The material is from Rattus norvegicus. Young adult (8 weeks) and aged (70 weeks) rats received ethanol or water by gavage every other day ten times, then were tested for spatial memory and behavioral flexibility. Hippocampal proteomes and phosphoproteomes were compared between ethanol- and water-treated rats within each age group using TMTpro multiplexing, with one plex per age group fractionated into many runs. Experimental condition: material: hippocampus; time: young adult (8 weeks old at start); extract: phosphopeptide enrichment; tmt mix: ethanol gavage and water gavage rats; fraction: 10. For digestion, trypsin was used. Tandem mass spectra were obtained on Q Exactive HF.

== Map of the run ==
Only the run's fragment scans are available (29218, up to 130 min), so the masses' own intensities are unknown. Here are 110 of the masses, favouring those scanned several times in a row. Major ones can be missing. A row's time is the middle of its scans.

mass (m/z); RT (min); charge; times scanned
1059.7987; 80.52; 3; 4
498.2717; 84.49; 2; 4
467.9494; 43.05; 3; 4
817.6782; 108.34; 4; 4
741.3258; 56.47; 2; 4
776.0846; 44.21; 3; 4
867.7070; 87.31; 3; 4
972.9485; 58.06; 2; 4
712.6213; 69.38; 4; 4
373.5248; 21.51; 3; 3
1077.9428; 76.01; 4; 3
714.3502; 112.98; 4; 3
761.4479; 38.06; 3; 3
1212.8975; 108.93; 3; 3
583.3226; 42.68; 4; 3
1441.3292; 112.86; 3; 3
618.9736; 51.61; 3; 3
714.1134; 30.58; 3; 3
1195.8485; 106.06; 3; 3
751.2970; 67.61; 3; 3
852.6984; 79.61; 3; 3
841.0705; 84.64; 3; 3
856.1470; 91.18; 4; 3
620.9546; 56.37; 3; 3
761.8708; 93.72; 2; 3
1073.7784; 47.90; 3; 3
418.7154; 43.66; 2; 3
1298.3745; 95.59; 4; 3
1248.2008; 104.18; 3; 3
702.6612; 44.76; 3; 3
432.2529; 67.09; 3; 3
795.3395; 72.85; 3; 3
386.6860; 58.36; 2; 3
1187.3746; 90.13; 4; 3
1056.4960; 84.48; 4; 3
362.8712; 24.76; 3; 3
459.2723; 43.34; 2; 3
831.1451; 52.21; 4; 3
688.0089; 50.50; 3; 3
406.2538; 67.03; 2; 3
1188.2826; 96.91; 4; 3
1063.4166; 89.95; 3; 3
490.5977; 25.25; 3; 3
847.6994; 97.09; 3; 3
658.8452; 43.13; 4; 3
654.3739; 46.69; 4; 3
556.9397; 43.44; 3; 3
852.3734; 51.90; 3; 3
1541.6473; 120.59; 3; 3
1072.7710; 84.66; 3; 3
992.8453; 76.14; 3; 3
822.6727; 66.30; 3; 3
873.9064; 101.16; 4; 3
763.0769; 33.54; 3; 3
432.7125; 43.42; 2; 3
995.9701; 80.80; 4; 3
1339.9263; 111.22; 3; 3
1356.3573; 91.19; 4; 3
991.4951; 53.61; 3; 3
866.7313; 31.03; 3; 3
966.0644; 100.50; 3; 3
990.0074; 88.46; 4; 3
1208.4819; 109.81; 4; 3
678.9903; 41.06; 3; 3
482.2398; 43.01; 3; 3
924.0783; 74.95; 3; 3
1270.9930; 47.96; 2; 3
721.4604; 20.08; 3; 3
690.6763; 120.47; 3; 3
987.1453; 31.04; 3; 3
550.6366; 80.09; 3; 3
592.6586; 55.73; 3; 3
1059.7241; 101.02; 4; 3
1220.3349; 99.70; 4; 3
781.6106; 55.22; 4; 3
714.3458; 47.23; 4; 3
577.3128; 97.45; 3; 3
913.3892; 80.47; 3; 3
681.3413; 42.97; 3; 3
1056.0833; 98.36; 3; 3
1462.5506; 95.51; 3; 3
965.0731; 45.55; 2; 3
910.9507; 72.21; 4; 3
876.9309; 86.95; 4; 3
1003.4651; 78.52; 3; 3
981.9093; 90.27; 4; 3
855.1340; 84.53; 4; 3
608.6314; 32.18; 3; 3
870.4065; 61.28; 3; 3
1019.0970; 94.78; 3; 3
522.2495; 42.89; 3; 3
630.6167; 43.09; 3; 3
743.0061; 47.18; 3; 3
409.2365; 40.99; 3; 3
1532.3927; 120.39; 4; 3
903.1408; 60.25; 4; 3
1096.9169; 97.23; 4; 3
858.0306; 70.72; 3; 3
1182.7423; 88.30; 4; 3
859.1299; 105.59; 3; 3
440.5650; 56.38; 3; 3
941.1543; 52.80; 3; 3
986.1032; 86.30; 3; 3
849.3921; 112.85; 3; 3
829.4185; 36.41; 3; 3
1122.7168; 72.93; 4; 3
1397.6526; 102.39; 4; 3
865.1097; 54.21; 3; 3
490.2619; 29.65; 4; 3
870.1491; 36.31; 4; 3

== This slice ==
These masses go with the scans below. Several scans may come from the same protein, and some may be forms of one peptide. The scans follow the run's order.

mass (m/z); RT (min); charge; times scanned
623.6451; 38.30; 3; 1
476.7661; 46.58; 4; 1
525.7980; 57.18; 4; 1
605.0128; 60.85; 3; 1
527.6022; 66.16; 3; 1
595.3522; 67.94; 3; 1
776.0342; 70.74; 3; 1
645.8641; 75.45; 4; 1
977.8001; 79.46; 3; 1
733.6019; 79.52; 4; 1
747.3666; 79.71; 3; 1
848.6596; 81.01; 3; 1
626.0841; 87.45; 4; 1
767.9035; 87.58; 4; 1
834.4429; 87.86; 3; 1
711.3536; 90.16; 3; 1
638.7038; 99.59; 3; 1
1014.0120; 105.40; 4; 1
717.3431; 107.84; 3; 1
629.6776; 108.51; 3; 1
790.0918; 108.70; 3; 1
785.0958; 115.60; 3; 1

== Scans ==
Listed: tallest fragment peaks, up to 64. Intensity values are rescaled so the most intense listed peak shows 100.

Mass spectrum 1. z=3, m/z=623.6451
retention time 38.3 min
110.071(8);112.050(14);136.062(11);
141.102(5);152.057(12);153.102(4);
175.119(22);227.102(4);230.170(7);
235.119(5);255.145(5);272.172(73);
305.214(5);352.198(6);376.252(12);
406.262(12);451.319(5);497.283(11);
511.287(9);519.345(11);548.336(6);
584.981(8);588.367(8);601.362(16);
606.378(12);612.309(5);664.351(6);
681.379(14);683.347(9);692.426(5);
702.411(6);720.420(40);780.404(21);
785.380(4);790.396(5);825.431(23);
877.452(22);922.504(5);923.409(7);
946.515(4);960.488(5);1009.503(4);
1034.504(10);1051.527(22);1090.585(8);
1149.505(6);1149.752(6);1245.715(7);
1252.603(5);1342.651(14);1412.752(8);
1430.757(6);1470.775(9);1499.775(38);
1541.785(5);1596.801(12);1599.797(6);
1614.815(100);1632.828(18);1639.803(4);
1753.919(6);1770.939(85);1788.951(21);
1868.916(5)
Interpretation: [+304.2071]-TISNPEGSPSRS[+79.9663]PR (90%) / [+304.2071]-TISNPEGSPS[+79.9663]RSPR (5%)
From: ERC protein 2 (Erc2, Q8K3M6)
Fragment annotation, assuming the first: 175.119 is y1 | 255.145 is y2-NH3 | 272.172 is y2 | 305.214 is tag ion | 406.262 is b1 | 519.345 is b2 | 588.367 is b3-H2O | 606.378 is b3 | 681.379 is y6-H3PO4 | 683.347 is y13-H3PO4++ | 692.426 is a4 | 702.411 is b4-H2O | 720.420 is b4 | 825.431 is y8-H3PO4 | 923.409 is y8 | 946.515 is b6 | 1051.527 is y10-H3PO4 | 1149.505 is y10 | 1252.603 is y12-H3PO4 | 1412.752 is b11-H2O | 1430.757 is b11 | 1499.775 is b12-H3PO4 | 1868.916 is parent

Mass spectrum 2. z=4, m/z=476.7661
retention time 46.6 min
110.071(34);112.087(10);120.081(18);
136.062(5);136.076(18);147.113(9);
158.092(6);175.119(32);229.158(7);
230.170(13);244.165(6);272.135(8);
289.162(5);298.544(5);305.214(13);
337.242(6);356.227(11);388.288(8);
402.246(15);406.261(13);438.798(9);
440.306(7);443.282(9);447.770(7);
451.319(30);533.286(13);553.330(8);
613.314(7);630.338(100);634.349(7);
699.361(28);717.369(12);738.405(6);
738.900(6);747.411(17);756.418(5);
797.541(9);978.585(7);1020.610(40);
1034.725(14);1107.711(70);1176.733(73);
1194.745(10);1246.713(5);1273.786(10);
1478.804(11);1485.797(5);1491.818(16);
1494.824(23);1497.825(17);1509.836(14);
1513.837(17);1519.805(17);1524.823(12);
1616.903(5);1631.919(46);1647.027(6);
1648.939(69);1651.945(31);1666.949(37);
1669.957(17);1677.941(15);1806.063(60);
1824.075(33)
Interpretation: [+304.2071]-K[+304.2071]RVDS[+79.9663]PMLNR (99%)
From: Serine/threonine-protein kinase BRSK2 (Brsk2, D3ZML2)
Fragment annotation: 112.087 is R-NH3 immonium | 158.092 is y1-NH3 | 175.119 is y1 | 272.135 is y2-NH3 | 289.162 is y2 | 298.544 is b2+++ | 305.214 is tag ion | 402.246 is y3 | 438.798 is b2-NH3++ | 533.286 is y4 | 613.314 is y5-NH3 | 630.338 is y5 | 699.361 is y6-H3PO4 | 1107.711 is b4 | 1176.733 is b5-H3PO4 | 1273.786 is b6-H3PO4

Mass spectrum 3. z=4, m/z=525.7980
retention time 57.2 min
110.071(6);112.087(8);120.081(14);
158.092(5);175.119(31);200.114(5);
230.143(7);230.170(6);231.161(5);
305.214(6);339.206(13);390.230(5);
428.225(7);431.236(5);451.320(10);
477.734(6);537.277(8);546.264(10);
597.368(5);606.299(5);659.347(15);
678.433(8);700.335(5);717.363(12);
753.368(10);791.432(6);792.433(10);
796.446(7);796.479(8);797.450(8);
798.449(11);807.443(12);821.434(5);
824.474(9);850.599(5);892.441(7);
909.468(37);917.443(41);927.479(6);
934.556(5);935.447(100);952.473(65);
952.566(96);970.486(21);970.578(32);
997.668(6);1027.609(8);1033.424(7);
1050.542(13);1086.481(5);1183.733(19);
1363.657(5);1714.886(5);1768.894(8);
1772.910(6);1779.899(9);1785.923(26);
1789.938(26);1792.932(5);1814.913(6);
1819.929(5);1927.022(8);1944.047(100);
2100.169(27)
Interpretation: [+304.2071]-K[+304.2071]LFADAEEEQRR (99%)
From: Vesicle-fusing ATPase (Nsf, Q9QUL6)
Fragment annotation: 112.087 is R-NH3 immonium | 120.081 is F immonium | 158.092 is y1-NH3 | 175.119 is y1 | 230.143 is y3++ | 305.214 is tag ion | 700.335 is y5-NH3 | 717.363 is y5 | 850.599 is b2 | 917.443 is y7 | 997.668 is b3 | 1086.481 is y9-NH3 | 1183.733 is b5 | 1363.657 is y11 | 2100.169 is parent

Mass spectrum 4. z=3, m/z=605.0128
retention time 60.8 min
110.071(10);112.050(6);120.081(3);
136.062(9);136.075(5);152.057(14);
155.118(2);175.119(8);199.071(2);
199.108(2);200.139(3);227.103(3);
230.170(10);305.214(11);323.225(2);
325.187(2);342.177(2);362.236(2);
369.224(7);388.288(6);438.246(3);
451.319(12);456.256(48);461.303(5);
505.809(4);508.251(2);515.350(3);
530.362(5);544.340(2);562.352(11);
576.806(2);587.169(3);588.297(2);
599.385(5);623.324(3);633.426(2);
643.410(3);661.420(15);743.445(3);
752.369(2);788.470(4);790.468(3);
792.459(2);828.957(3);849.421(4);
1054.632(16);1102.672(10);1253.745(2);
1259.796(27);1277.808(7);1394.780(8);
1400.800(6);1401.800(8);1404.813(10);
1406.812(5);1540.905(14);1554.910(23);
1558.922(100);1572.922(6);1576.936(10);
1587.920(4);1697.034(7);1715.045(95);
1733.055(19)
Interpretation: [+304.2071]-GVTVPK[+304.2071]S[+79.9663]PPSR (99%)
From: PDZ domain-containing protein 2 (Pdzd2, Q9QZR8)
Fragment annotation: 175.119 is y1 | 305.214 is tag ion | 342.177 is y3-NH3 | 362.236 is b1 | 438.246 is y4-H2O | 456.256 is y4 | 461.303 is b2 | 544.340 is b3-H2O | 562.352 is b3 | 576.806 is y7++ | 633.426 is a4 | 643.410 is b4-H2O | 661.420 is b4 | 1054.632 is y7-H3PO4 | 1259.796 is b7-H3PO4

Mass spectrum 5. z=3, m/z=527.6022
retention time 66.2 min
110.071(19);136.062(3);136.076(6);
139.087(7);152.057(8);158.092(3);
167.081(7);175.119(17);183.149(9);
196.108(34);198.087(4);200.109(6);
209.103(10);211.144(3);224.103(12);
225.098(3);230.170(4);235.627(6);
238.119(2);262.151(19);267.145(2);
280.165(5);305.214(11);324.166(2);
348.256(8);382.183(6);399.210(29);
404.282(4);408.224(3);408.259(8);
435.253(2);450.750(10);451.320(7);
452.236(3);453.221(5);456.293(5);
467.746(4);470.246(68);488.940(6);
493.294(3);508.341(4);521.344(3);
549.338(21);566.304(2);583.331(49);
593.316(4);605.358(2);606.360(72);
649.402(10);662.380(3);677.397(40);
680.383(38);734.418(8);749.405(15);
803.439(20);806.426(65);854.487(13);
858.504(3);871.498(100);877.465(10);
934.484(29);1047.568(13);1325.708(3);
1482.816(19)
Interpretation: [+304.2071]-MLGAGS[+79.9663]PLAHSR (99%)
From: Palmitoyltransferase (Zdhhc14, Q2TGJ5)
Fragment annotation: 110.071 is H immonium | 158.092 is y1-NH3 | 175.119 is y1 | 183.149 is int. PL-CO | 200.109 is y3++ | 209.103 is int. AH | 211.144 is int. PL | 225.098 is int. HS | 235.627 is y4++ | 262.151 is y2 | 305.214 is tag ion | 382.183 is y3-NH3 | 399.210 is y3 | 408.259 is a1 | 452.236 is y4-H2O | 453.221 is y4-NH3 | 467.746 is y10-H3PO4++ | 470.246 is y4 | 521.344 is a2 | 549.338 is b2 | 566.304 is y5-NH3 | 583.331 is y5 | 606.360 is b3 | 649.402 is a4 | 677.397 is b4 | 680.383 is y6 | 734.418 is b5 | 749.405 is y7-H3PO4 | 803.439 is b6-H3PO4 | 806.426 is y8-H3PO4 | 877.465 is y9-H3PO4 | 934.484 is y10-H3PO4 | 1047.568 is y11-H3PO4

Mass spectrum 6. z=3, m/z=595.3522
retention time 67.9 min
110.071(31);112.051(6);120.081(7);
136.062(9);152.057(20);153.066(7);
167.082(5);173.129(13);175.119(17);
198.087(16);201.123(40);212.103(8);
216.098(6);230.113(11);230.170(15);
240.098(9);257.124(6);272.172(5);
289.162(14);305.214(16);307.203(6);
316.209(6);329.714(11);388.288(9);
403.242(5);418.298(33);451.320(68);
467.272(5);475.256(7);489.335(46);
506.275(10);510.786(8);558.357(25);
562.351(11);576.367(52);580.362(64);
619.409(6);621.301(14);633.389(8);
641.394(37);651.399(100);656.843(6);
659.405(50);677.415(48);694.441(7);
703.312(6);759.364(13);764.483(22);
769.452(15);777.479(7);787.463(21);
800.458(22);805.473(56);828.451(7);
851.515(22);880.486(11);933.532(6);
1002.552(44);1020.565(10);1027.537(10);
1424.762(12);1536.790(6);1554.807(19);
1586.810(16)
Interpretation: [+304.2071]-LASTQQSLAEK[+304.2071] (99%)
From: ERC protein 2 (Erc2, Q8K3M6)
Fragment annotation: 173.129 is int. SL-CO | 198.087 is int. QS-H2O | 201.123 is int. SL | 212.103 is int. TQ-H2O | 216.098 is int. QS | 230.113 is int. TQ | 257.124 is int. QQ | 305.214 is tag ion | 418.298 is b1 | 451.320 is y1 | 489.335 is b2 | 558.357 is b3-H2O | 562.351 is y2-H2O | 576.367 is b3 | 580.362 is y2 | 633.389 is y3-H2O | 651.399 is y3 | 659.405 is b4-H2O | 677.415 is b4 | 764.483 is y4 | 777.479 is a5 | 787.463 is b5-H2O | 805.473 is b5 | 851.515 is y5 | 933.532 is b6 | 1002.552 is b7-H2O | 1020.565 is b7

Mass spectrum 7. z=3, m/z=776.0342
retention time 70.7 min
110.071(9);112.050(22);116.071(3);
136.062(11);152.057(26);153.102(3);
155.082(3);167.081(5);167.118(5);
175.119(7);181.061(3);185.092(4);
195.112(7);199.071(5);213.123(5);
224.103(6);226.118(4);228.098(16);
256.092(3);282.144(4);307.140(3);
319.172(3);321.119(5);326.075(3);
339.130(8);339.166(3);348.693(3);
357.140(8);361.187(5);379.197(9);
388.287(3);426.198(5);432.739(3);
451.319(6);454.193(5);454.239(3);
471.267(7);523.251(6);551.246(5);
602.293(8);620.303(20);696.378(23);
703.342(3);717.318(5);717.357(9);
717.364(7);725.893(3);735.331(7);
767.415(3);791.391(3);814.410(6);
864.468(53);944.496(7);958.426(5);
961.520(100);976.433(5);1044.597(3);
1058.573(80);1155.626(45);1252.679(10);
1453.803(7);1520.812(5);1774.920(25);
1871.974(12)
Interpretation: [+42.0106]-S[+79.9663]SGTPPPSPSGPPPPPAPQPQAR (45%) / [+42.0106]-SSGT[+79.9663]PPPSPSGPPPPPAPQPQAR (35%) / [+42.0106]-SS[+79.9663]GTPPPSPSGPPPPPAPQPQAR (15%)
From: Wolframin ER transmembrane glycoprotein (Wfs1, E9PT53)
Fragment annotation, assuming the first: 155.082 is int. GP | 167.081 is int. PS-H2O | 167.118 is int. PP-CO | 175.119 is y1 | 185.092 is int. PS | 195.112 is int. PP | 199.071 is b2-H3PO4 | 226.118 is int. PQ | 256.092 is b3-H3PO4 | 282.144 is int. PPS | 326.075 is a3 | 339.166 is int. PSGP | 348.693 is y6++ | 357.140 is b4-H3PO4 | 379.197 is int. PPPS | 426.198 is int. PSPSG | 432.739 is y8++ | 454.193 is b5-H3PO4 | 454.239 is y4-NH3 | 471.267 is y4 | 523.251 is int. PPSPSG | 551.246 is b6-H3PO4 | 696.378 is y6 | 735.331 is b8-H3PO4 | 767.415 is y7 | 864.468 is y8 | 944.496 is y9-NH3 | 961.520 is y9 | 976.433 is b11-H3PO4 | 1058.573 is y10 | 1155.626 is y11 | 1252.679 is y12 | 1774.920 is y18 | 1871.974 is y19

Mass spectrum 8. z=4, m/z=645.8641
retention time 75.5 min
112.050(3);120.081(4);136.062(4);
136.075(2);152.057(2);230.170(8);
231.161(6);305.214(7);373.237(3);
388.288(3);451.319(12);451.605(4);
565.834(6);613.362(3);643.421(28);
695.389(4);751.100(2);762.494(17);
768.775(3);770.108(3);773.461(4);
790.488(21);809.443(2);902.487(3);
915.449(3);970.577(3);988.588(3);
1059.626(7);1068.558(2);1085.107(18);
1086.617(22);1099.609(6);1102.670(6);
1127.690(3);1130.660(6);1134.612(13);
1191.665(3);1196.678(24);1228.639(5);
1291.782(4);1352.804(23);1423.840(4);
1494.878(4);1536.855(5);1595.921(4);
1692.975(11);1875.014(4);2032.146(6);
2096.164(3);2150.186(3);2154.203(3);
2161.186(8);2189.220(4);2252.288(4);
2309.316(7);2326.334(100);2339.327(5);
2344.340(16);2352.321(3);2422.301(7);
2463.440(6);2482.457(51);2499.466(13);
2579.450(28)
Interpretation: [+304.2071]-RIS[+79.9663]FPTAAPQK[+304.2071]EDK[+304.2071] (99%)
From: Protein unc-13 homolog A (Unc13a, Q62768)
Fragment annotation: 120.081 is F immonium | 231.161 is b1++ | 305.214 is tag ion | 451.319 is y1 | 451.605 is y6+++ | 565.834 is b8-H3PO4++ | 643.421 is b3-H3PO4 | 695.389 is y3 | 790.488 is b4-H3PO4 | 902.487 is int. PQK[+304.2071]ED | 988.588 is b6-H3PO4 | 1059.626 is b7-H3PO4 | 1068.558 is b6-H2O | 1127.690 is y4 | 1130.660 is b8-H3PO4 | 1228.639 is b8 | 1352.804 is y6 | 1423.840 is y7 | 1494.878 is y8 | 1595.921 is y9 | 1692.975 is y10 | 2032.146 is b13-H3PO4

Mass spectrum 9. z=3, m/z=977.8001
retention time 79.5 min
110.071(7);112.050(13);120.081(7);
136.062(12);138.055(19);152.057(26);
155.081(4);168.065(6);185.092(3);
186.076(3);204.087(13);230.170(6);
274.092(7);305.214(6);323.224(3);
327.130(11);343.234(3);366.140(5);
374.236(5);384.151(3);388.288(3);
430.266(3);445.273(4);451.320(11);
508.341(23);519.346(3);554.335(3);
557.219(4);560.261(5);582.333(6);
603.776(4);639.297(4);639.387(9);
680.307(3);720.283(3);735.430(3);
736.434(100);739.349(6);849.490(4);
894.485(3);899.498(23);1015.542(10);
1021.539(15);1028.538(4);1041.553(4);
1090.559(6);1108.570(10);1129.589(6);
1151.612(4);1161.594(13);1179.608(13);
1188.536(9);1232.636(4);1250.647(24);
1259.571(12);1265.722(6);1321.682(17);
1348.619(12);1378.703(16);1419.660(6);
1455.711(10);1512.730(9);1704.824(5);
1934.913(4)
Interpretation: [+304.2071]-S[+79.9663]AHGPLGDSAAAGPGGDTEYPMGK[+304.2071] (99%)
From: Serine/threonine-protein kinase BRSK2 (Brsk2, D3ZML2)
Fragment annotation: 110.071 is H immonium | 155.081 is int. GP | 305.214 is tag ion | 327.130 is int. PGGD | 445.273 is b2-H3PO4 | 451.320 is y1 | 508.341 is y2 | 557.219 is int. PGGDTE | 560.261 is b8++ | 582.333 is b3-H3PO4 | 603.776 is b9++ | 639.297 is b10++ | 639.387 is y3 | 680.307 is b3 | 736.434 is y4 | 849.490 is b6-H3PO4 | 899.498 is y5 | 1021.539 is b8-H3PO4 | 1028.538 is y6 | 1108.570 is b9-H3PO4 | 1129.589 is y7 | 1179.608 is b10-H3PO4 | 1188.536 is b9-H2O | 1250.647 is b11-H3PO4 | 1259.571 is b10-H2O | 1321.682 is b12-H3PO4 | 1348.619 is b11 | 1378.703 is b13-H3PO4 | 1419.660 is b12 | 1455.711 is y11 | 1512.730 is y12 | 1704.824 is b17-H3PO4 | 1934.913 is b19-H3PO4

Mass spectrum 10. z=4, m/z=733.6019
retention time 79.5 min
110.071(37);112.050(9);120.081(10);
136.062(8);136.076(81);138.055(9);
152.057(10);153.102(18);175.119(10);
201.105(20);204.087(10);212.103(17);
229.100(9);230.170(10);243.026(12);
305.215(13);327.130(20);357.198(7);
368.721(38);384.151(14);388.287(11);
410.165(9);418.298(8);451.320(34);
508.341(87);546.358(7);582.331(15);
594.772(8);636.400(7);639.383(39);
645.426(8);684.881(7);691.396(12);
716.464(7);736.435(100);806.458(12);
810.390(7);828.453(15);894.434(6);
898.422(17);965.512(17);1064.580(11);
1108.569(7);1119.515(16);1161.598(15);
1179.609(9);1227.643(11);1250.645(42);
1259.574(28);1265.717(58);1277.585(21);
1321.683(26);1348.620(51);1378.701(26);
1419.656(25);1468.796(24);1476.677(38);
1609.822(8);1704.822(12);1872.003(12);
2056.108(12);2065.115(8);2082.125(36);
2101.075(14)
The same neutral mass as scan 9, at another charge and at about the same time. Shared peaks include scan 9's b11, b12, y1, y2, y3 and y4.
Interpretation: [+304.2071]-S[+79.9663]AHGPLGDSAAAGPGGDTEYPMGK[+304.2071] (95%)
From: Serine/threonine-protein kinase BRSK2 (Brsk2, D3ZML2)
Fragment annotation: 110.071 is H immonium | 136.076 is Y immonium | 201.105 is int. PM-CO | 212.103 is int. GPG | 229.100 is int. PM | 305.215 is tag ion | 327.130 is int. PGGD | 368.721 is y4++ | 451.320 is y1 | 508.341 is y2 | 582.331 is b3-H3PO4 | 594.772 is b9-H2O++ | 639.383 is y3 | 736.435 is y4 | 898.422 is y16-NH3++ | 1108.569 is b9-H3PO4 | 1119.515 is b8 | 1179.609 is b10-H3PO4 | 1250.645 is b11-H3PO4 | 1259.574 is b10-H2O | 1277.585 is b10 | 1321.683 is b12-H3PO4 | 1348.620 is b11 | 1378.701 is b13-H3PO4 | 1419.656 is b12 | 1476.677 is b13 | 1704.822 is b17-H3PO4

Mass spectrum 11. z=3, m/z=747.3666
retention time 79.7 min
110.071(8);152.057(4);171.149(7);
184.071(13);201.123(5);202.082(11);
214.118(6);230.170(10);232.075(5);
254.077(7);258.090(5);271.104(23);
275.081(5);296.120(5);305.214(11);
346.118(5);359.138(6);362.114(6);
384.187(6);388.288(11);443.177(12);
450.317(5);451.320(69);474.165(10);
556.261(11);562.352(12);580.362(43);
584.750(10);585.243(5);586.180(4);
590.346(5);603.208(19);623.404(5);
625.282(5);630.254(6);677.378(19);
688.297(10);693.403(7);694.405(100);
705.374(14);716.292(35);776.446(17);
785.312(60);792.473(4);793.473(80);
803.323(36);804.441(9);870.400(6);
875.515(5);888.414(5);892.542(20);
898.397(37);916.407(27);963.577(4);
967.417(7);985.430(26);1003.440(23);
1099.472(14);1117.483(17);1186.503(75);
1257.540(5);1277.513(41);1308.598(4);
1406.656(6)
Interpretation: C[+57.0215]PTDELSLSNC[+57.0215]AVVNEK[+304.2071] (98%)
From: Vesicle-fusing ATPase (Nsf, Q9QUL6)
Fragment annotation: 184.071 is int. SN-H2O | 201.123 is int. LS | 202.082 is int. SN | 214.118 is int. VN | 232.075 is int. C[+57.0215]A | 258.090 is b2 | 275.081 is int. NC[+57.0215] | 305.214 is tag ion | 346.118 is int. NC[+57.0215]A | 359.138 is b3 | 362.114 is int. SNC[+57.0215] | 443.177 is int. PTDE | 451.320 is y1 | 474.165 is b4 | 556.261 is int. PTDEL | 562.352 is y2-H2O | 580.362 is y2 | 603.208 is b5 | 677.378 is y3-NH3 | 688.297 is a6 | 694.405 is y3 | 716.292 is b6 | 776.446 is y4-NH3 | 785.312 is b7-H2O | 793.473 is y4 | 803.323 is b7 | 875.515 is y5-NH3 | 888.414 is a8 | 892.542 is y5 | 898.397 is b8-H2O | 916.407 is b8 | 963.577 is y6 | 985.430 is b9-H2O | 1003.440 is b9 | 1099.472 is b10-H2O | 1117.483 is b10 | 1277.513 is b11

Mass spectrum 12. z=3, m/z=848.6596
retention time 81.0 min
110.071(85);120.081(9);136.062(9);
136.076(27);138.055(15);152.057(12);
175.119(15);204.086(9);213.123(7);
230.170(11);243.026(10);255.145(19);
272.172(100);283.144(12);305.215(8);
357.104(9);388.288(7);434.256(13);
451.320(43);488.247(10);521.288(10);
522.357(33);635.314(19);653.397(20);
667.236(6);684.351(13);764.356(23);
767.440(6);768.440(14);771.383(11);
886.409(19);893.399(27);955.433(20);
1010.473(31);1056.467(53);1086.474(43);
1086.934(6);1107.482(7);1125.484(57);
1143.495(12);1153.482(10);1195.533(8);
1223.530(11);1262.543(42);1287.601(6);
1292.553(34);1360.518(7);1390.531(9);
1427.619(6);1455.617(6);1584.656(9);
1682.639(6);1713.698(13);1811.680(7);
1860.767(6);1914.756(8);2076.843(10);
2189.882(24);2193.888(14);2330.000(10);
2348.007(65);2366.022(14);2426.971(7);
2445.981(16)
Interpretation: [+304.2071]-ESYSDS[+79.9663]MHS[+79.9663]YEEFSEPR (99%)
From: Protein unc-13 homolog A (Unc13a, Q62768)
Fragment annotation: 110.071 is H immonium | 120.081 is F immonium | 136.076 is Y immonium | 175.119 is y1 | 255.145 is y2-NH3 | 272.172 is y2 | 305.215 is tag ion | 434.256 is b1 | 488.247 is y4 | 521.288 is b2 | 635.314 is y5 | 684.351 is b3 | 764.356 is y6 | 771.383 is b4 | 886.409 is b5 | 893.399 is y7 | 955.433 is b6-H3PO4 | 1056.467 is y8 | 1086.474 is b7-H3PO4 | 1125.484 is y9-H3PO4 | 1223.530 is b8-H3PO4 | 1262.543 is y10-H3PO4 | 1360.518 is y10 | 1390.531 is b9-H3PO4 | 1682.639 is b11-H3PO4 | 1811.680 is b12-H3PO4

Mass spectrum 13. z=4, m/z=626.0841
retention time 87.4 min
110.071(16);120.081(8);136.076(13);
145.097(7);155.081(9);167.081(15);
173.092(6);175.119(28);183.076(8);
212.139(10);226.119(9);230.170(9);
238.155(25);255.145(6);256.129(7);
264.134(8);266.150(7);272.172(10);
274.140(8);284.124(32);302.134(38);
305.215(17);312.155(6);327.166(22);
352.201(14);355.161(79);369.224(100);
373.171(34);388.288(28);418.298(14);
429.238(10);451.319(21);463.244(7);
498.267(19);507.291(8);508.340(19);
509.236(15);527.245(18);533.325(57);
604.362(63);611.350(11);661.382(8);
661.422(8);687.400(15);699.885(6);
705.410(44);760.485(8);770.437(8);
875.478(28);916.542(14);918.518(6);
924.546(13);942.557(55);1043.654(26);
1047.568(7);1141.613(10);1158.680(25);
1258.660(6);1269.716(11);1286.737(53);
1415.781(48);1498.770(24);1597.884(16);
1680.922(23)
Interpretation: [+304.2071]-LN[+0.9840]ATTS[+79.9663]LEQDK[+304.2071]IEPPR (90%)
From: Wolframin ER transmembrane glycoprotein (Wfs1, E9PT53)
Fragment annotation: 145.097 is int. AT-CO | 155.081 is int. AT-H2O | 173.092 is int. AT | 175.119 is y1 | 255.145 is y2-NH3 | 256.129 is int. ATT-H2O | 272.172 is y2 | 274.140 is int. ATT | 305.215 is tag ion | 352.201 is y3-NH3 | 369.224 is y3 | 418.298 is b1 | 498.267 is y4 | 533.325 is b2 | 604.362 is b3 | 611.350 is y5 | 661.422 is int. DK[+304.2071]I | 687.400 is b4-H2O | 699.885 is y9-NH3++ | 705.410 is b4 | 875.478 is b6-H3PO4 | 1043.654 is y6 | 1158.680 is y7 | 1269.716 is y8-NH3 | 1286.737 is y8 | 1415.781 is y9 | 1597.884 is y11-H3PO4

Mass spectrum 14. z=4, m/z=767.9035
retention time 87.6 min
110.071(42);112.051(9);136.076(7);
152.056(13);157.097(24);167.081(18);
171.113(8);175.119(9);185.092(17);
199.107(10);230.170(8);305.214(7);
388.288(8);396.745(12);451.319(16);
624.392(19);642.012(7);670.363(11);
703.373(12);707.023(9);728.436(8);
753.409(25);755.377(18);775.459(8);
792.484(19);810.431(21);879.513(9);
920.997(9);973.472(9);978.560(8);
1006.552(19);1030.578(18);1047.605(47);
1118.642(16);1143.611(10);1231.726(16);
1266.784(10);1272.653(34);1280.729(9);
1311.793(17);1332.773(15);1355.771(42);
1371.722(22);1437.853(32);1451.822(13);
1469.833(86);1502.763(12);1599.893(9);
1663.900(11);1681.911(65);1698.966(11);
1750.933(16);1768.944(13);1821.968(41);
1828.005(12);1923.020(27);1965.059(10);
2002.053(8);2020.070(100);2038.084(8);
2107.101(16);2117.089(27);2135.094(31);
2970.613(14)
Interpretation: [+304.2071]-GLYDGPVHEVMLPAK[+304.2071]PGS[+79.9663]GTQAR (55%) / [+304.2071]-GLYDGPVHEVMLPAK[+304.2071]PGSGT[+79.9663]QAR (35%)
From: Dihydropyrimidinase-related protein 4 (Dpysl4, Q62951)
Fragment annotation, assuming the first: 110.071 is H immonium | 136.076 is Y immonium | 175.119 is y1 | 305.214 is tag ion | 753.409 is b4 | 755.377 is y8-H3PO4 | 810.431 is b5 | 978.560 is a7 | 1006.552 is b7 | 1143.611 is b8 | 1272.653 is b9 | 1355.771 is y11-H3PO4 | 1371.722 is b10 | 1502.763 is b11 | 1599.893 is y13-H3PO4 | 1698.966 is y14-H3PO4 | 1828.005 is y15-H3PO4 | 1965.059 is y16-H3PO4

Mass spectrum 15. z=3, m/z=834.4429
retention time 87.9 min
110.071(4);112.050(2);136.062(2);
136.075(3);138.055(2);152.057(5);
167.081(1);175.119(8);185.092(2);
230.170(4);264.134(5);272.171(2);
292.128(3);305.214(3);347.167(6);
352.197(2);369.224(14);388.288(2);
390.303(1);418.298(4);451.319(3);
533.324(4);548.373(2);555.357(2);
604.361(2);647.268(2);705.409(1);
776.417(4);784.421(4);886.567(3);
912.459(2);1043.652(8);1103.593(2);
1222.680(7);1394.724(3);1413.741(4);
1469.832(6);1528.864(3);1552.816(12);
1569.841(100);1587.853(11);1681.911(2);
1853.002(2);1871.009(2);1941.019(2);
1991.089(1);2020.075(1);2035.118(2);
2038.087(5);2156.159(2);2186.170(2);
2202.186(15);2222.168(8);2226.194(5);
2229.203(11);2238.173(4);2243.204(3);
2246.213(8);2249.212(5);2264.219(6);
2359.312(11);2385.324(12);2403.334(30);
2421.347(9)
Same neutral mass as scan 13, at another charge and at about the same time. A modification may sit on another residue here, which would move the fragments between the two sites. The peaks in common include that scan's b1, b2, b3, y1, y2, y3 and y6.
Interpretation: [+304.2071]-LN[+0.9840]AT[+79.9663]TSLEQDK[+304.2071]IEPPR (75%) / something unlisted (25%)
From: Wolframin ER transmembrane glycoprotein (Wfs1, E9PT53), if the peptide is right
Fragment annotation: 175.119 is y1 | 272.171 is y2 | 305.214 is tag ion | 352.197 is y3-NH3 | 369.224 is y3 | 390.303 is a1 | 418.298 is b1 | 533.324 is b2 | 604.361 is b3 | 1043.652 is y6 | 1528.864 is y10 | 1871.009 is y14-H3PO4 | 2035.118 is b13-H3PO4

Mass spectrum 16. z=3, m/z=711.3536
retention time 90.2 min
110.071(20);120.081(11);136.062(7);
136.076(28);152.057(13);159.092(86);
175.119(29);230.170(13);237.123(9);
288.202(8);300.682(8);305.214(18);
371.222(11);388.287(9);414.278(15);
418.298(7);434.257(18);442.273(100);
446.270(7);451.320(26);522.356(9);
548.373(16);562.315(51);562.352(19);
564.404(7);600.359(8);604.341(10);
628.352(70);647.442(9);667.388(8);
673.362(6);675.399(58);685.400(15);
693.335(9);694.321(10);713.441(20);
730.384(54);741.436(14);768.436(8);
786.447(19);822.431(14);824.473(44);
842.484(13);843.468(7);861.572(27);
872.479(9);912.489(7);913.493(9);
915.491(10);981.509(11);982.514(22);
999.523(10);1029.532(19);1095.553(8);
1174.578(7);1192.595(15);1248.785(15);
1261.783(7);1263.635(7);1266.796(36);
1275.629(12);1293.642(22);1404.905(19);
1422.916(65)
Interpretation: [+304.2071]-HWITYNETS[+79.9663]SQLLR (50%) / [+304.2071]-HWITYNETSS[+79.9663]QLLR (45%)
From: Protein THEM6 (Them6, Q5XIE1)
Fragment annotation, assuming the first: 110.071 is H immonium | 136.076 is Y immonium | 159.092 is W immonium | 175.119 is y1 | 288.202 is y2 | 305.214 is tag ion | 371.222 is b3++ | 414.278 is a1 | 442.273 is b1 | 600.359 is a2 | 628.352 is b2 | 685.400 is y6-H3PO4 | 713.441 is a3 | 741.436 is b3 | 786.447 is y7-H3PO4 | 824.473 is b4-H2O | 842.484 is b4 | 915.491 is y8-H3PO4 | 1029.532 is y9-H3PO4 | 1192.595 is y10-H3PO4 | 1293.642 is y11-H3PO4

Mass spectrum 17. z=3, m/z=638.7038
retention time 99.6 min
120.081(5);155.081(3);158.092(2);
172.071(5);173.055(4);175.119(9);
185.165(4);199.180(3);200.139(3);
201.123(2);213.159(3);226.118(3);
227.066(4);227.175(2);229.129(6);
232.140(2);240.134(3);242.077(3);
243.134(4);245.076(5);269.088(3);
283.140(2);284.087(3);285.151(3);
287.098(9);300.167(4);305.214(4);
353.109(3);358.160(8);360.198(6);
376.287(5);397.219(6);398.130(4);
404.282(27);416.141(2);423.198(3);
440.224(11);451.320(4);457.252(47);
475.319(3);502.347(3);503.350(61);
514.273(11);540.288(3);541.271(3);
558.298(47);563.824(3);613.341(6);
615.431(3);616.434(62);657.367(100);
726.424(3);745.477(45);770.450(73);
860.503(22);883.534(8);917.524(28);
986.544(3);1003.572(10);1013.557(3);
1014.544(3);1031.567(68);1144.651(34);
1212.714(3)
Interpretation: [+304.2071]-VVLEDGNLLVTPGAGR (99%)
From: Dihydropyrimidinase-related protein 4 (Dpysl4, Q62951)
Fragment annotation: 155.081 is int. PG | 158.092 is y1-NH3 | 172.071 is int. GN | 173.055 is int. DG | 175.119 is y1 | 185.165 is int. VL-CO | 199.180 is int. LL-CO | 201.123 is int. VT | 213.159 is int. VL | 226.118 is int. PGA | 227.066 is int. ED-H2O | 227.175 is int. LL | 229.129 is y5++ | 232.140 is y2 | 243.134 is int. LE | 245.076 is int. ED | 283.140 is int. PGAG | 287.098 is int. DGN | 305.214 is tag ion | 358.160 is int. LED | 360.198 is y4 | 376.287 is a1 | 404.282 is b1 | 416.141 is int. EDGN | 440.224 is y5-NH3 | 457.252 is y5 | 503.350 is b2 | 540.288 is y6-H2O | 541.271 is y6-NH3 | 558.298 is y6 | 616.434 is b3 | 657.367 is y7 | 745.477 is b4 | 770.450 is y8 | 860.503 is b5 | 883.534 is y9 | 917.524 is b6 | 1003.572 is a7 | 1013.557 is b7-H2O | 1014.544 is b7-NH3 | 1031.567 is b7 | 1144.651 is b8

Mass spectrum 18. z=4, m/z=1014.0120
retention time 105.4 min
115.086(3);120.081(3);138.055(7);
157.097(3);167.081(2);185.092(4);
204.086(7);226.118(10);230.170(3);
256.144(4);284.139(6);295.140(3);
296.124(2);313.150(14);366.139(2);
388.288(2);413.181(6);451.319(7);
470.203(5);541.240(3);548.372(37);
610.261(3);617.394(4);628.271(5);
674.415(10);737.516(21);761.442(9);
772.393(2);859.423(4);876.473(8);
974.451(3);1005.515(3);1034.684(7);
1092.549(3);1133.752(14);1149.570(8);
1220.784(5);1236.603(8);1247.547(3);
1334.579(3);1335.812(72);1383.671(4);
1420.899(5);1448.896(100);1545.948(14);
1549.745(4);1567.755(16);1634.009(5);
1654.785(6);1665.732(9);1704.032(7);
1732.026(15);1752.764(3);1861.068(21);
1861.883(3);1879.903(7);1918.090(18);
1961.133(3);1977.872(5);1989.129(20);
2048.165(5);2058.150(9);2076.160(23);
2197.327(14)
Interpretation: [+304.2071]-K[+304.2071]PSLVSDLPWEGASPQSPSFSGSEDSGS[+79.9663]PK[+304.2071] (99%)
From: Beta-2-syntrophin (Sntb2, D3ZMX6)
Fragment annotation: 120.081 is F immonium | 157.097 is int. PS-CO | 167.081 is int. PS-H2O | 185.092 is int. PS | 226.118 is int. PQ | 256.144 is int. PW-CO | 284.139 is int. PW | 295.140 is int. SPQ-H2O | 313.150 is int. SPQ | 413.181 is int. PWE | 451.319 is y1 | 470.203 is int. PWEG | 541.240 is int. PWEGA | 548.372 is y2 | 617.394 is y3-H3PO4 | 628.271 is int. PWEGAS | 674.415 is y4-H3PO4 | 737.516 is b1 | 761.442 is y5-H3PO4 | 772.393 is y4 | 859.423 is y5 | 876.473 is y6-H3PO4 | 974.451 is y6 | 1005.515 is y7-H3PO4 | 1034.684 is b4 | 1092.549 is y8-H3PO4 | 1133.752 is b5 | 1149.570 is y9-H3PO4 | 1220.784 is b6 | 1236.603 is y10-H3PO4 | 1247.547 is y9 | 1334.579 is y10 | 1335.812 is b7 | 1383.671 is y11-H3PO4 | 1420.899 is a8 | 1448.896 is b8 | 1545.948 is b9 | 1567.755 is y13-H3PO4 | 1654.785 is y14-H3PO4 | 1665.732 is y13 | 1704.032 is a10 | 1732.026 is b10 | 1752.764 is y14 | 1861.068 is b11 | 1879.903 is y16-H3PO4 | 1918.090 is b12 | 1961.133 is a13 | 1977.872 is y16 | 1989.129 is b13 | 2048.165 is a14 | 2058.150 is b14-H2O | 2076.160 is b14

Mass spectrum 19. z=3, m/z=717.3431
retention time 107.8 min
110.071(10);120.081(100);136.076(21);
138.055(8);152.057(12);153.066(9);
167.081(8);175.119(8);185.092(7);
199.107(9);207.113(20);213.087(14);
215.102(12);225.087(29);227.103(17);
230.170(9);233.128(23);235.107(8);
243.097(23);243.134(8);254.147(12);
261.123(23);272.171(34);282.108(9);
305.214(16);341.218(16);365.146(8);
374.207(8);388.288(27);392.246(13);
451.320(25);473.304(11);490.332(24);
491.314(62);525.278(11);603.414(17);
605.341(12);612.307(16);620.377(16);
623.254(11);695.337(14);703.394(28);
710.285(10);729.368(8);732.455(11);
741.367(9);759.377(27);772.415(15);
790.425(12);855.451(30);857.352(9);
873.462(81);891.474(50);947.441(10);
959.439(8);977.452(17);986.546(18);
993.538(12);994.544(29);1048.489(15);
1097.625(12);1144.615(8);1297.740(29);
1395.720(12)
Interpretation: [+304.2071]-SVPDSTLASMFSPSS[+79.9663]PR (85%) / [+304.2071]-SVPDSTLASMFSPS[+79.9663]SPR (15%)
From: Potassium channel tetramerization domain containing 8 (Kctd8, A0ABK0LAW4)
Fragment annotation, assuming the first: 120.081 is F immonium | 167.081 is int. SP-H2O | 175.119 is y1 | 185.092 is int. SP | 207.113 is int. FS-CO | 213.087 is int. PD | 235.107 is int. FS | 272.171 is y2 | 305.214 is tag ion | 392.246 is b1 | 473.304 is b2-H2O | 491.314 is b2 | 525.278 is y5-H3PO4 | 612.307 is y6-H3PO4 | 623.254 is y5 | 703.394 is b4 | 710.285 is y6 | 759.377 is y7-H3PO4 | 772.415 is b5-H2O | 790.425 is b5 | 857.352 is y7 | 873.462 is b6-H2O | 891.474 is b6 | 977.452 is y9-H3PO4 | 986.546 is b7-H2O | 1048.489 is y10-H3PO4 | 1144.615 is b9-H2O

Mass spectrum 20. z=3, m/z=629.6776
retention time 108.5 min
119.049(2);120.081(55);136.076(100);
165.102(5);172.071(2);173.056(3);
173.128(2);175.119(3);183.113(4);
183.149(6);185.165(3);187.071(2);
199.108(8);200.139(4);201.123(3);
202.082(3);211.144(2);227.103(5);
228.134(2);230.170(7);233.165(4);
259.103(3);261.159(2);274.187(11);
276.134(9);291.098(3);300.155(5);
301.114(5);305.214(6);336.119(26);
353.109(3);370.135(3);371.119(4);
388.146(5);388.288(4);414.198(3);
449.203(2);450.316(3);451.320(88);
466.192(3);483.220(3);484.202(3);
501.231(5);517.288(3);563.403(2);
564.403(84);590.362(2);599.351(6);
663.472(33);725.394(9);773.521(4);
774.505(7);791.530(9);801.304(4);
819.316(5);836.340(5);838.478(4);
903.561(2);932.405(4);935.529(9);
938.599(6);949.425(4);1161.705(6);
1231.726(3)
Interpretation: DGYISNGELFQVLK[+304.2071] (99%)
From: Calcineurin subunit B type 1 (Ppp3r1, P63100)
Fragment annotation: 120.081 is F immonium | 136.076 is Y immonium | 172.071 is int. NG | 173.056 is b2 | 173.128 is int. IS-CO | 183.113 is int. IS-H2O | 187.071 is int. GE | 200.139 is int. QV-CO | 201.123 is int. IS | 202.082 is int. SN | 228.134 is int. QV | 233.165 is int. LF-CO | 259.103 is int. SNG | 261.159 is int. LF | 276.134 is int. FQ | 300.155 is int. GEL | 301.114 is int. NGE | 305.214 is tag ion | 336.119 is b3 | 388.146 is int. SNGE | 414.198 is int. NGEL | 449.203 is b4 | 451.320 is y1 | 564.403 is y2 | 663.472 is y3 | 773.521 is y4-H2O | 774.505 is y4-NH3 | 791.530 is y4 | 819.316 is b8-NH3 | 836.340 is b8 | 932.405 is b9-NH3 | 938.599 is y5 | 949.425 is b9

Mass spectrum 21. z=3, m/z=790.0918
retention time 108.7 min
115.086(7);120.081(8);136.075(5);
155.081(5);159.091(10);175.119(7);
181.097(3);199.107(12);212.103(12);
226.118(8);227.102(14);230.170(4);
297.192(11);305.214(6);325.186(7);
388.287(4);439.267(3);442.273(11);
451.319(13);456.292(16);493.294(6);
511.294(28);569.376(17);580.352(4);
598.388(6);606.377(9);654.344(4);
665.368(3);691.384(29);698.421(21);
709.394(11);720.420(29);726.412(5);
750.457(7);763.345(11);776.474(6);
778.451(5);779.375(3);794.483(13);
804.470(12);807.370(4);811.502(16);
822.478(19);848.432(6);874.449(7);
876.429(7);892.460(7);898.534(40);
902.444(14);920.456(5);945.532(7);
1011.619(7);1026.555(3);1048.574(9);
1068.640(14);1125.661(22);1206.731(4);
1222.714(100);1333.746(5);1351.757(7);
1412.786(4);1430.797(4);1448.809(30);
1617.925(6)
Interpretation: [+304.2071]-HS[+79.9663]PTLPEPGGLSLELPLAR (98%)
From: Mex-3 RNA binding family member D (Mex3d, F1M5V7)
Fragment annotation: 155.081 is int. PG | 175.119 is y1 | 181.097 is int. PT-H2O | 199.107 is int. PT | 212.103 is int. PGG | 227.102 is int. PE | 305.214 is tag ion | 325.186 is int. PGGL | 439.267 is y4-NH3 | 442.273 is b1 | 456.292 is y4 | 511.294 is b2-H3PO4 | 569.376 is y5 | 698.421 is y6 | 709.394 is b4-H3PO4 | 779.375 is a4 | 794.483 is y7-NH3 | 807.370 is b4 | 811.502 is y7 | 822.478 is b5-H3PO4 | 892.460 is a5 | 898.534 is y8 | 902.444 is b5-H2O | 920.456 is b5 | 1011.619 is y9 | 1048.574 is b7-H3PO4 | 1068.640 is y10 | 1125.661 is y11 | 1222.714 is y12 | 1333.746 is y13-H2O | 1351.757 is y13 | 1430.797 is y14-H2O | 1448.809 is y14

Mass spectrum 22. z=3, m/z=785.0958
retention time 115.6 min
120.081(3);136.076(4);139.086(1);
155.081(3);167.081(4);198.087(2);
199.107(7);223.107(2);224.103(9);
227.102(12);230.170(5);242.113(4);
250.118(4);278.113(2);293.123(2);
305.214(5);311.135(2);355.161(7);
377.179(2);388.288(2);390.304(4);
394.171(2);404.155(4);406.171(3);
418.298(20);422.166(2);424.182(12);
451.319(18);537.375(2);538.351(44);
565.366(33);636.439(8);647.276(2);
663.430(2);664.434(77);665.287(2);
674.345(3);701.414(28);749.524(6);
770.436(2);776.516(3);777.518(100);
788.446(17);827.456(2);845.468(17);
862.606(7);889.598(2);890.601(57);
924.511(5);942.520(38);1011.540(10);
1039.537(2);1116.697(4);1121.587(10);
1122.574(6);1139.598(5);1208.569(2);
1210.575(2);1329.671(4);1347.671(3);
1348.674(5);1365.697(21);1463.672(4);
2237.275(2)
Interpretation: [+304.2071]-LFVLLPEQS[+79.9663]PGSYSK[+304.2071] (99%)
From: Ubiquitin carboxyl-terminal hydrolase 47 (Usp47, A0A8I6A571)
Fragment annotation: 120.081 is F immonium | 136.076 is Y immonium | 155.081 is int. PG | 199.107 is int. PE-CO | 224.103 is int. PGS-H2O | 227.102 is int. PE | 242.113 is int. PGS | 305.214 is tag ion | 355.161 is int. PEQ | 390.304 is a1 | 418.298 is b1 | 451.319 is y1 | 537.375 is a2 | 538.351 is y2 | 565.366 is b2 | 636.439 is a3 | 664.434 is b3 | 701.414 is y3 | 749.524 is a4 | 770.436 is y4-H2O | 777.518 is b4 | 788.446 is y4 | 827.456 is y5-H2O | 845.468 is y5 | 862.606 is a5 | 890.601 is b5 | 924.511 is y6-H2O | 942.520 is y6 | 1011.540 is y7-H3PO4 | 1116.697 is b7 | 1139.598 is y8-H3PO4 | 1365.697 is y10-H3PO4 | 1463.672 is y10

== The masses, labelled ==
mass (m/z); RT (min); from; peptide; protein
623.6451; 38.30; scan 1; [+304.2071]-TISNPEGSPSRS[+79.9663]PR (site uncertain); Erc2
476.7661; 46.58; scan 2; [+304.2071]-K[+304.2071]RVDS[+79.9663]PMLNR; Brsk2
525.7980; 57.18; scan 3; [+304.2071]-K[+304.2071]LFADAEEEQRR; Nsf
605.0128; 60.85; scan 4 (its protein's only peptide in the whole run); [+304.2071]-GVTVPK[+304.2071]S[+79.9663]PPSR; Pdzd2 (rests on one peptide)
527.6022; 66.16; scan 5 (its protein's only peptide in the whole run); [+304.2071]-MLGAGS[+79.9663]PLAHSR; Zdhhc14 (rests on one peptide)
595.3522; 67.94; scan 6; [+304.2071]-LASTQQSLAEK[+304.2071]; Erc2
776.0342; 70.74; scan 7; [+42.0106]-S[+79.9663]SGTPPPSPSGPPPPPAPQPQAR (site uncertain); Wfs1
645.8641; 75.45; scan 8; [+304.2071]-RIS[+79.9663]FPTAAPQK[+304.2071]EDK[+304.2071]; Unc13a
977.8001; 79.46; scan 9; [+304.2071]-S[+79.9663]AHGPLGDSAAAGPGGDTEYPMGK[+304.2071]; Brsk2
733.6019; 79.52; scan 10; [+304.2071]-S[+79.9663]AHGPLGDSAAAGPGGDTEYPMGK[+304.2071]; Brsk2
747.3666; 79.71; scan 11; C[+57.0215]PTDELSLSNC[+57.0215]AVVNEK[+304.2071]; Nsf
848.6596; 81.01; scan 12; [+304.2071]-ESYSDS[+79.9663]MHS[+79.9663]YEEFSEPR; Unc13a
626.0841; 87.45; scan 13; [+304.2071]-LN[+0.9840]ATTS[+79.9663]LEQDK[+304.2071]IEPPR; Wfs1
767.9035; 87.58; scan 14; [+304.2071]-GLYDGPVHEVMLPAK[+304.2071]PGS[+79.9663]GTQAR (site uncertain); Dpysl4
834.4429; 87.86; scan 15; [+304.2071]-LN[+0.9840]AT[+79.9663]TSLEQDK[+304.2071]IEPPR (uncertain); Wfs1, if the peptide is right
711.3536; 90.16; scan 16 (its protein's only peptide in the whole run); [+304.2071]-HWITYNETS[+79.9663]SQLLR (site uncertain); Them6 (rests on one peptide)
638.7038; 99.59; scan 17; [+304.2071]-VVLEDGNLLVTPGAGR; Dpysl4
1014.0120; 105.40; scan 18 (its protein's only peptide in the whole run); [+304.2071]-K[+304.2071]PSLVSDLPWEGASPQSPSFSGSEDSGS[+79.9663]PK[+304.2071]; Sntb2 (rests on one peptide)
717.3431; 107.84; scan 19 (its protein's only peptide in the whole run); [+304.2071]-SVPDSTLASMFSPSS[+79.9663]PR (site uncertain); Kctd8 (rests on one peptide)
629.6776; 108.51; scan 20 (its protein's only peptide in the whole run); DGYISNGELFQVLK[+304.2071]; Ppp3r1 (rests on one peptide)
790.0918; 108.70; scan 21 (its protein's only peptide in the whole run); [+304.2071]-HS[+79.9663]PTLPEPGGLSLELPLAR; Mex3d (rests on one peptide)
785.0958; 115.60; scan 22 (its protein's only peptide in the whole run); [+304.2071]-LFVLLPEQS[+79.9663]PGSYSK[+304.2071]; Usp47 (rests on one peptide)

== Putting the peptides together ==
- Scans 1 and 6: 2 peptides of ERC protein 2 (Erc2, Q8K3M6). These scans cover residues 7-20 and 823-833 of its 957 residues.
- Scans 2, 9 and 10: 2 peptides of Serine/threonine-protein kinase BRSK2 (Brsk2, D3ZML2). These scans cover residues 364-373 and 697-720 of its 735 residues.
- Scans 3 and 11: 2 peptides of Vesicle-fusing ATPase (Nsf, Q9QUL6). These scans cover residues 11-27 and 304-315 of its 744 residues.
- Scans 7 and 13: 2 peptides of Wolframin ER transmembrane glycoprotein (Wfs1, E9PT53). These scans cover residues 55-77 and 80-95 of its 943 residues. Scan 15 may belong here too.
- Scans 8 and 12: 2 peptides of Protein unc-13 homolog A (Unc13a, Q62768). These scans cover residues 236-252 and 387-400 of its 1735 residues.
- Scans 14 and 17: 2 peptides of Dihydropyrimidinase-related protein 4 (Dpysl4, Q62951). These scans cover residues 444-459 and 489-511 of its 564 residues.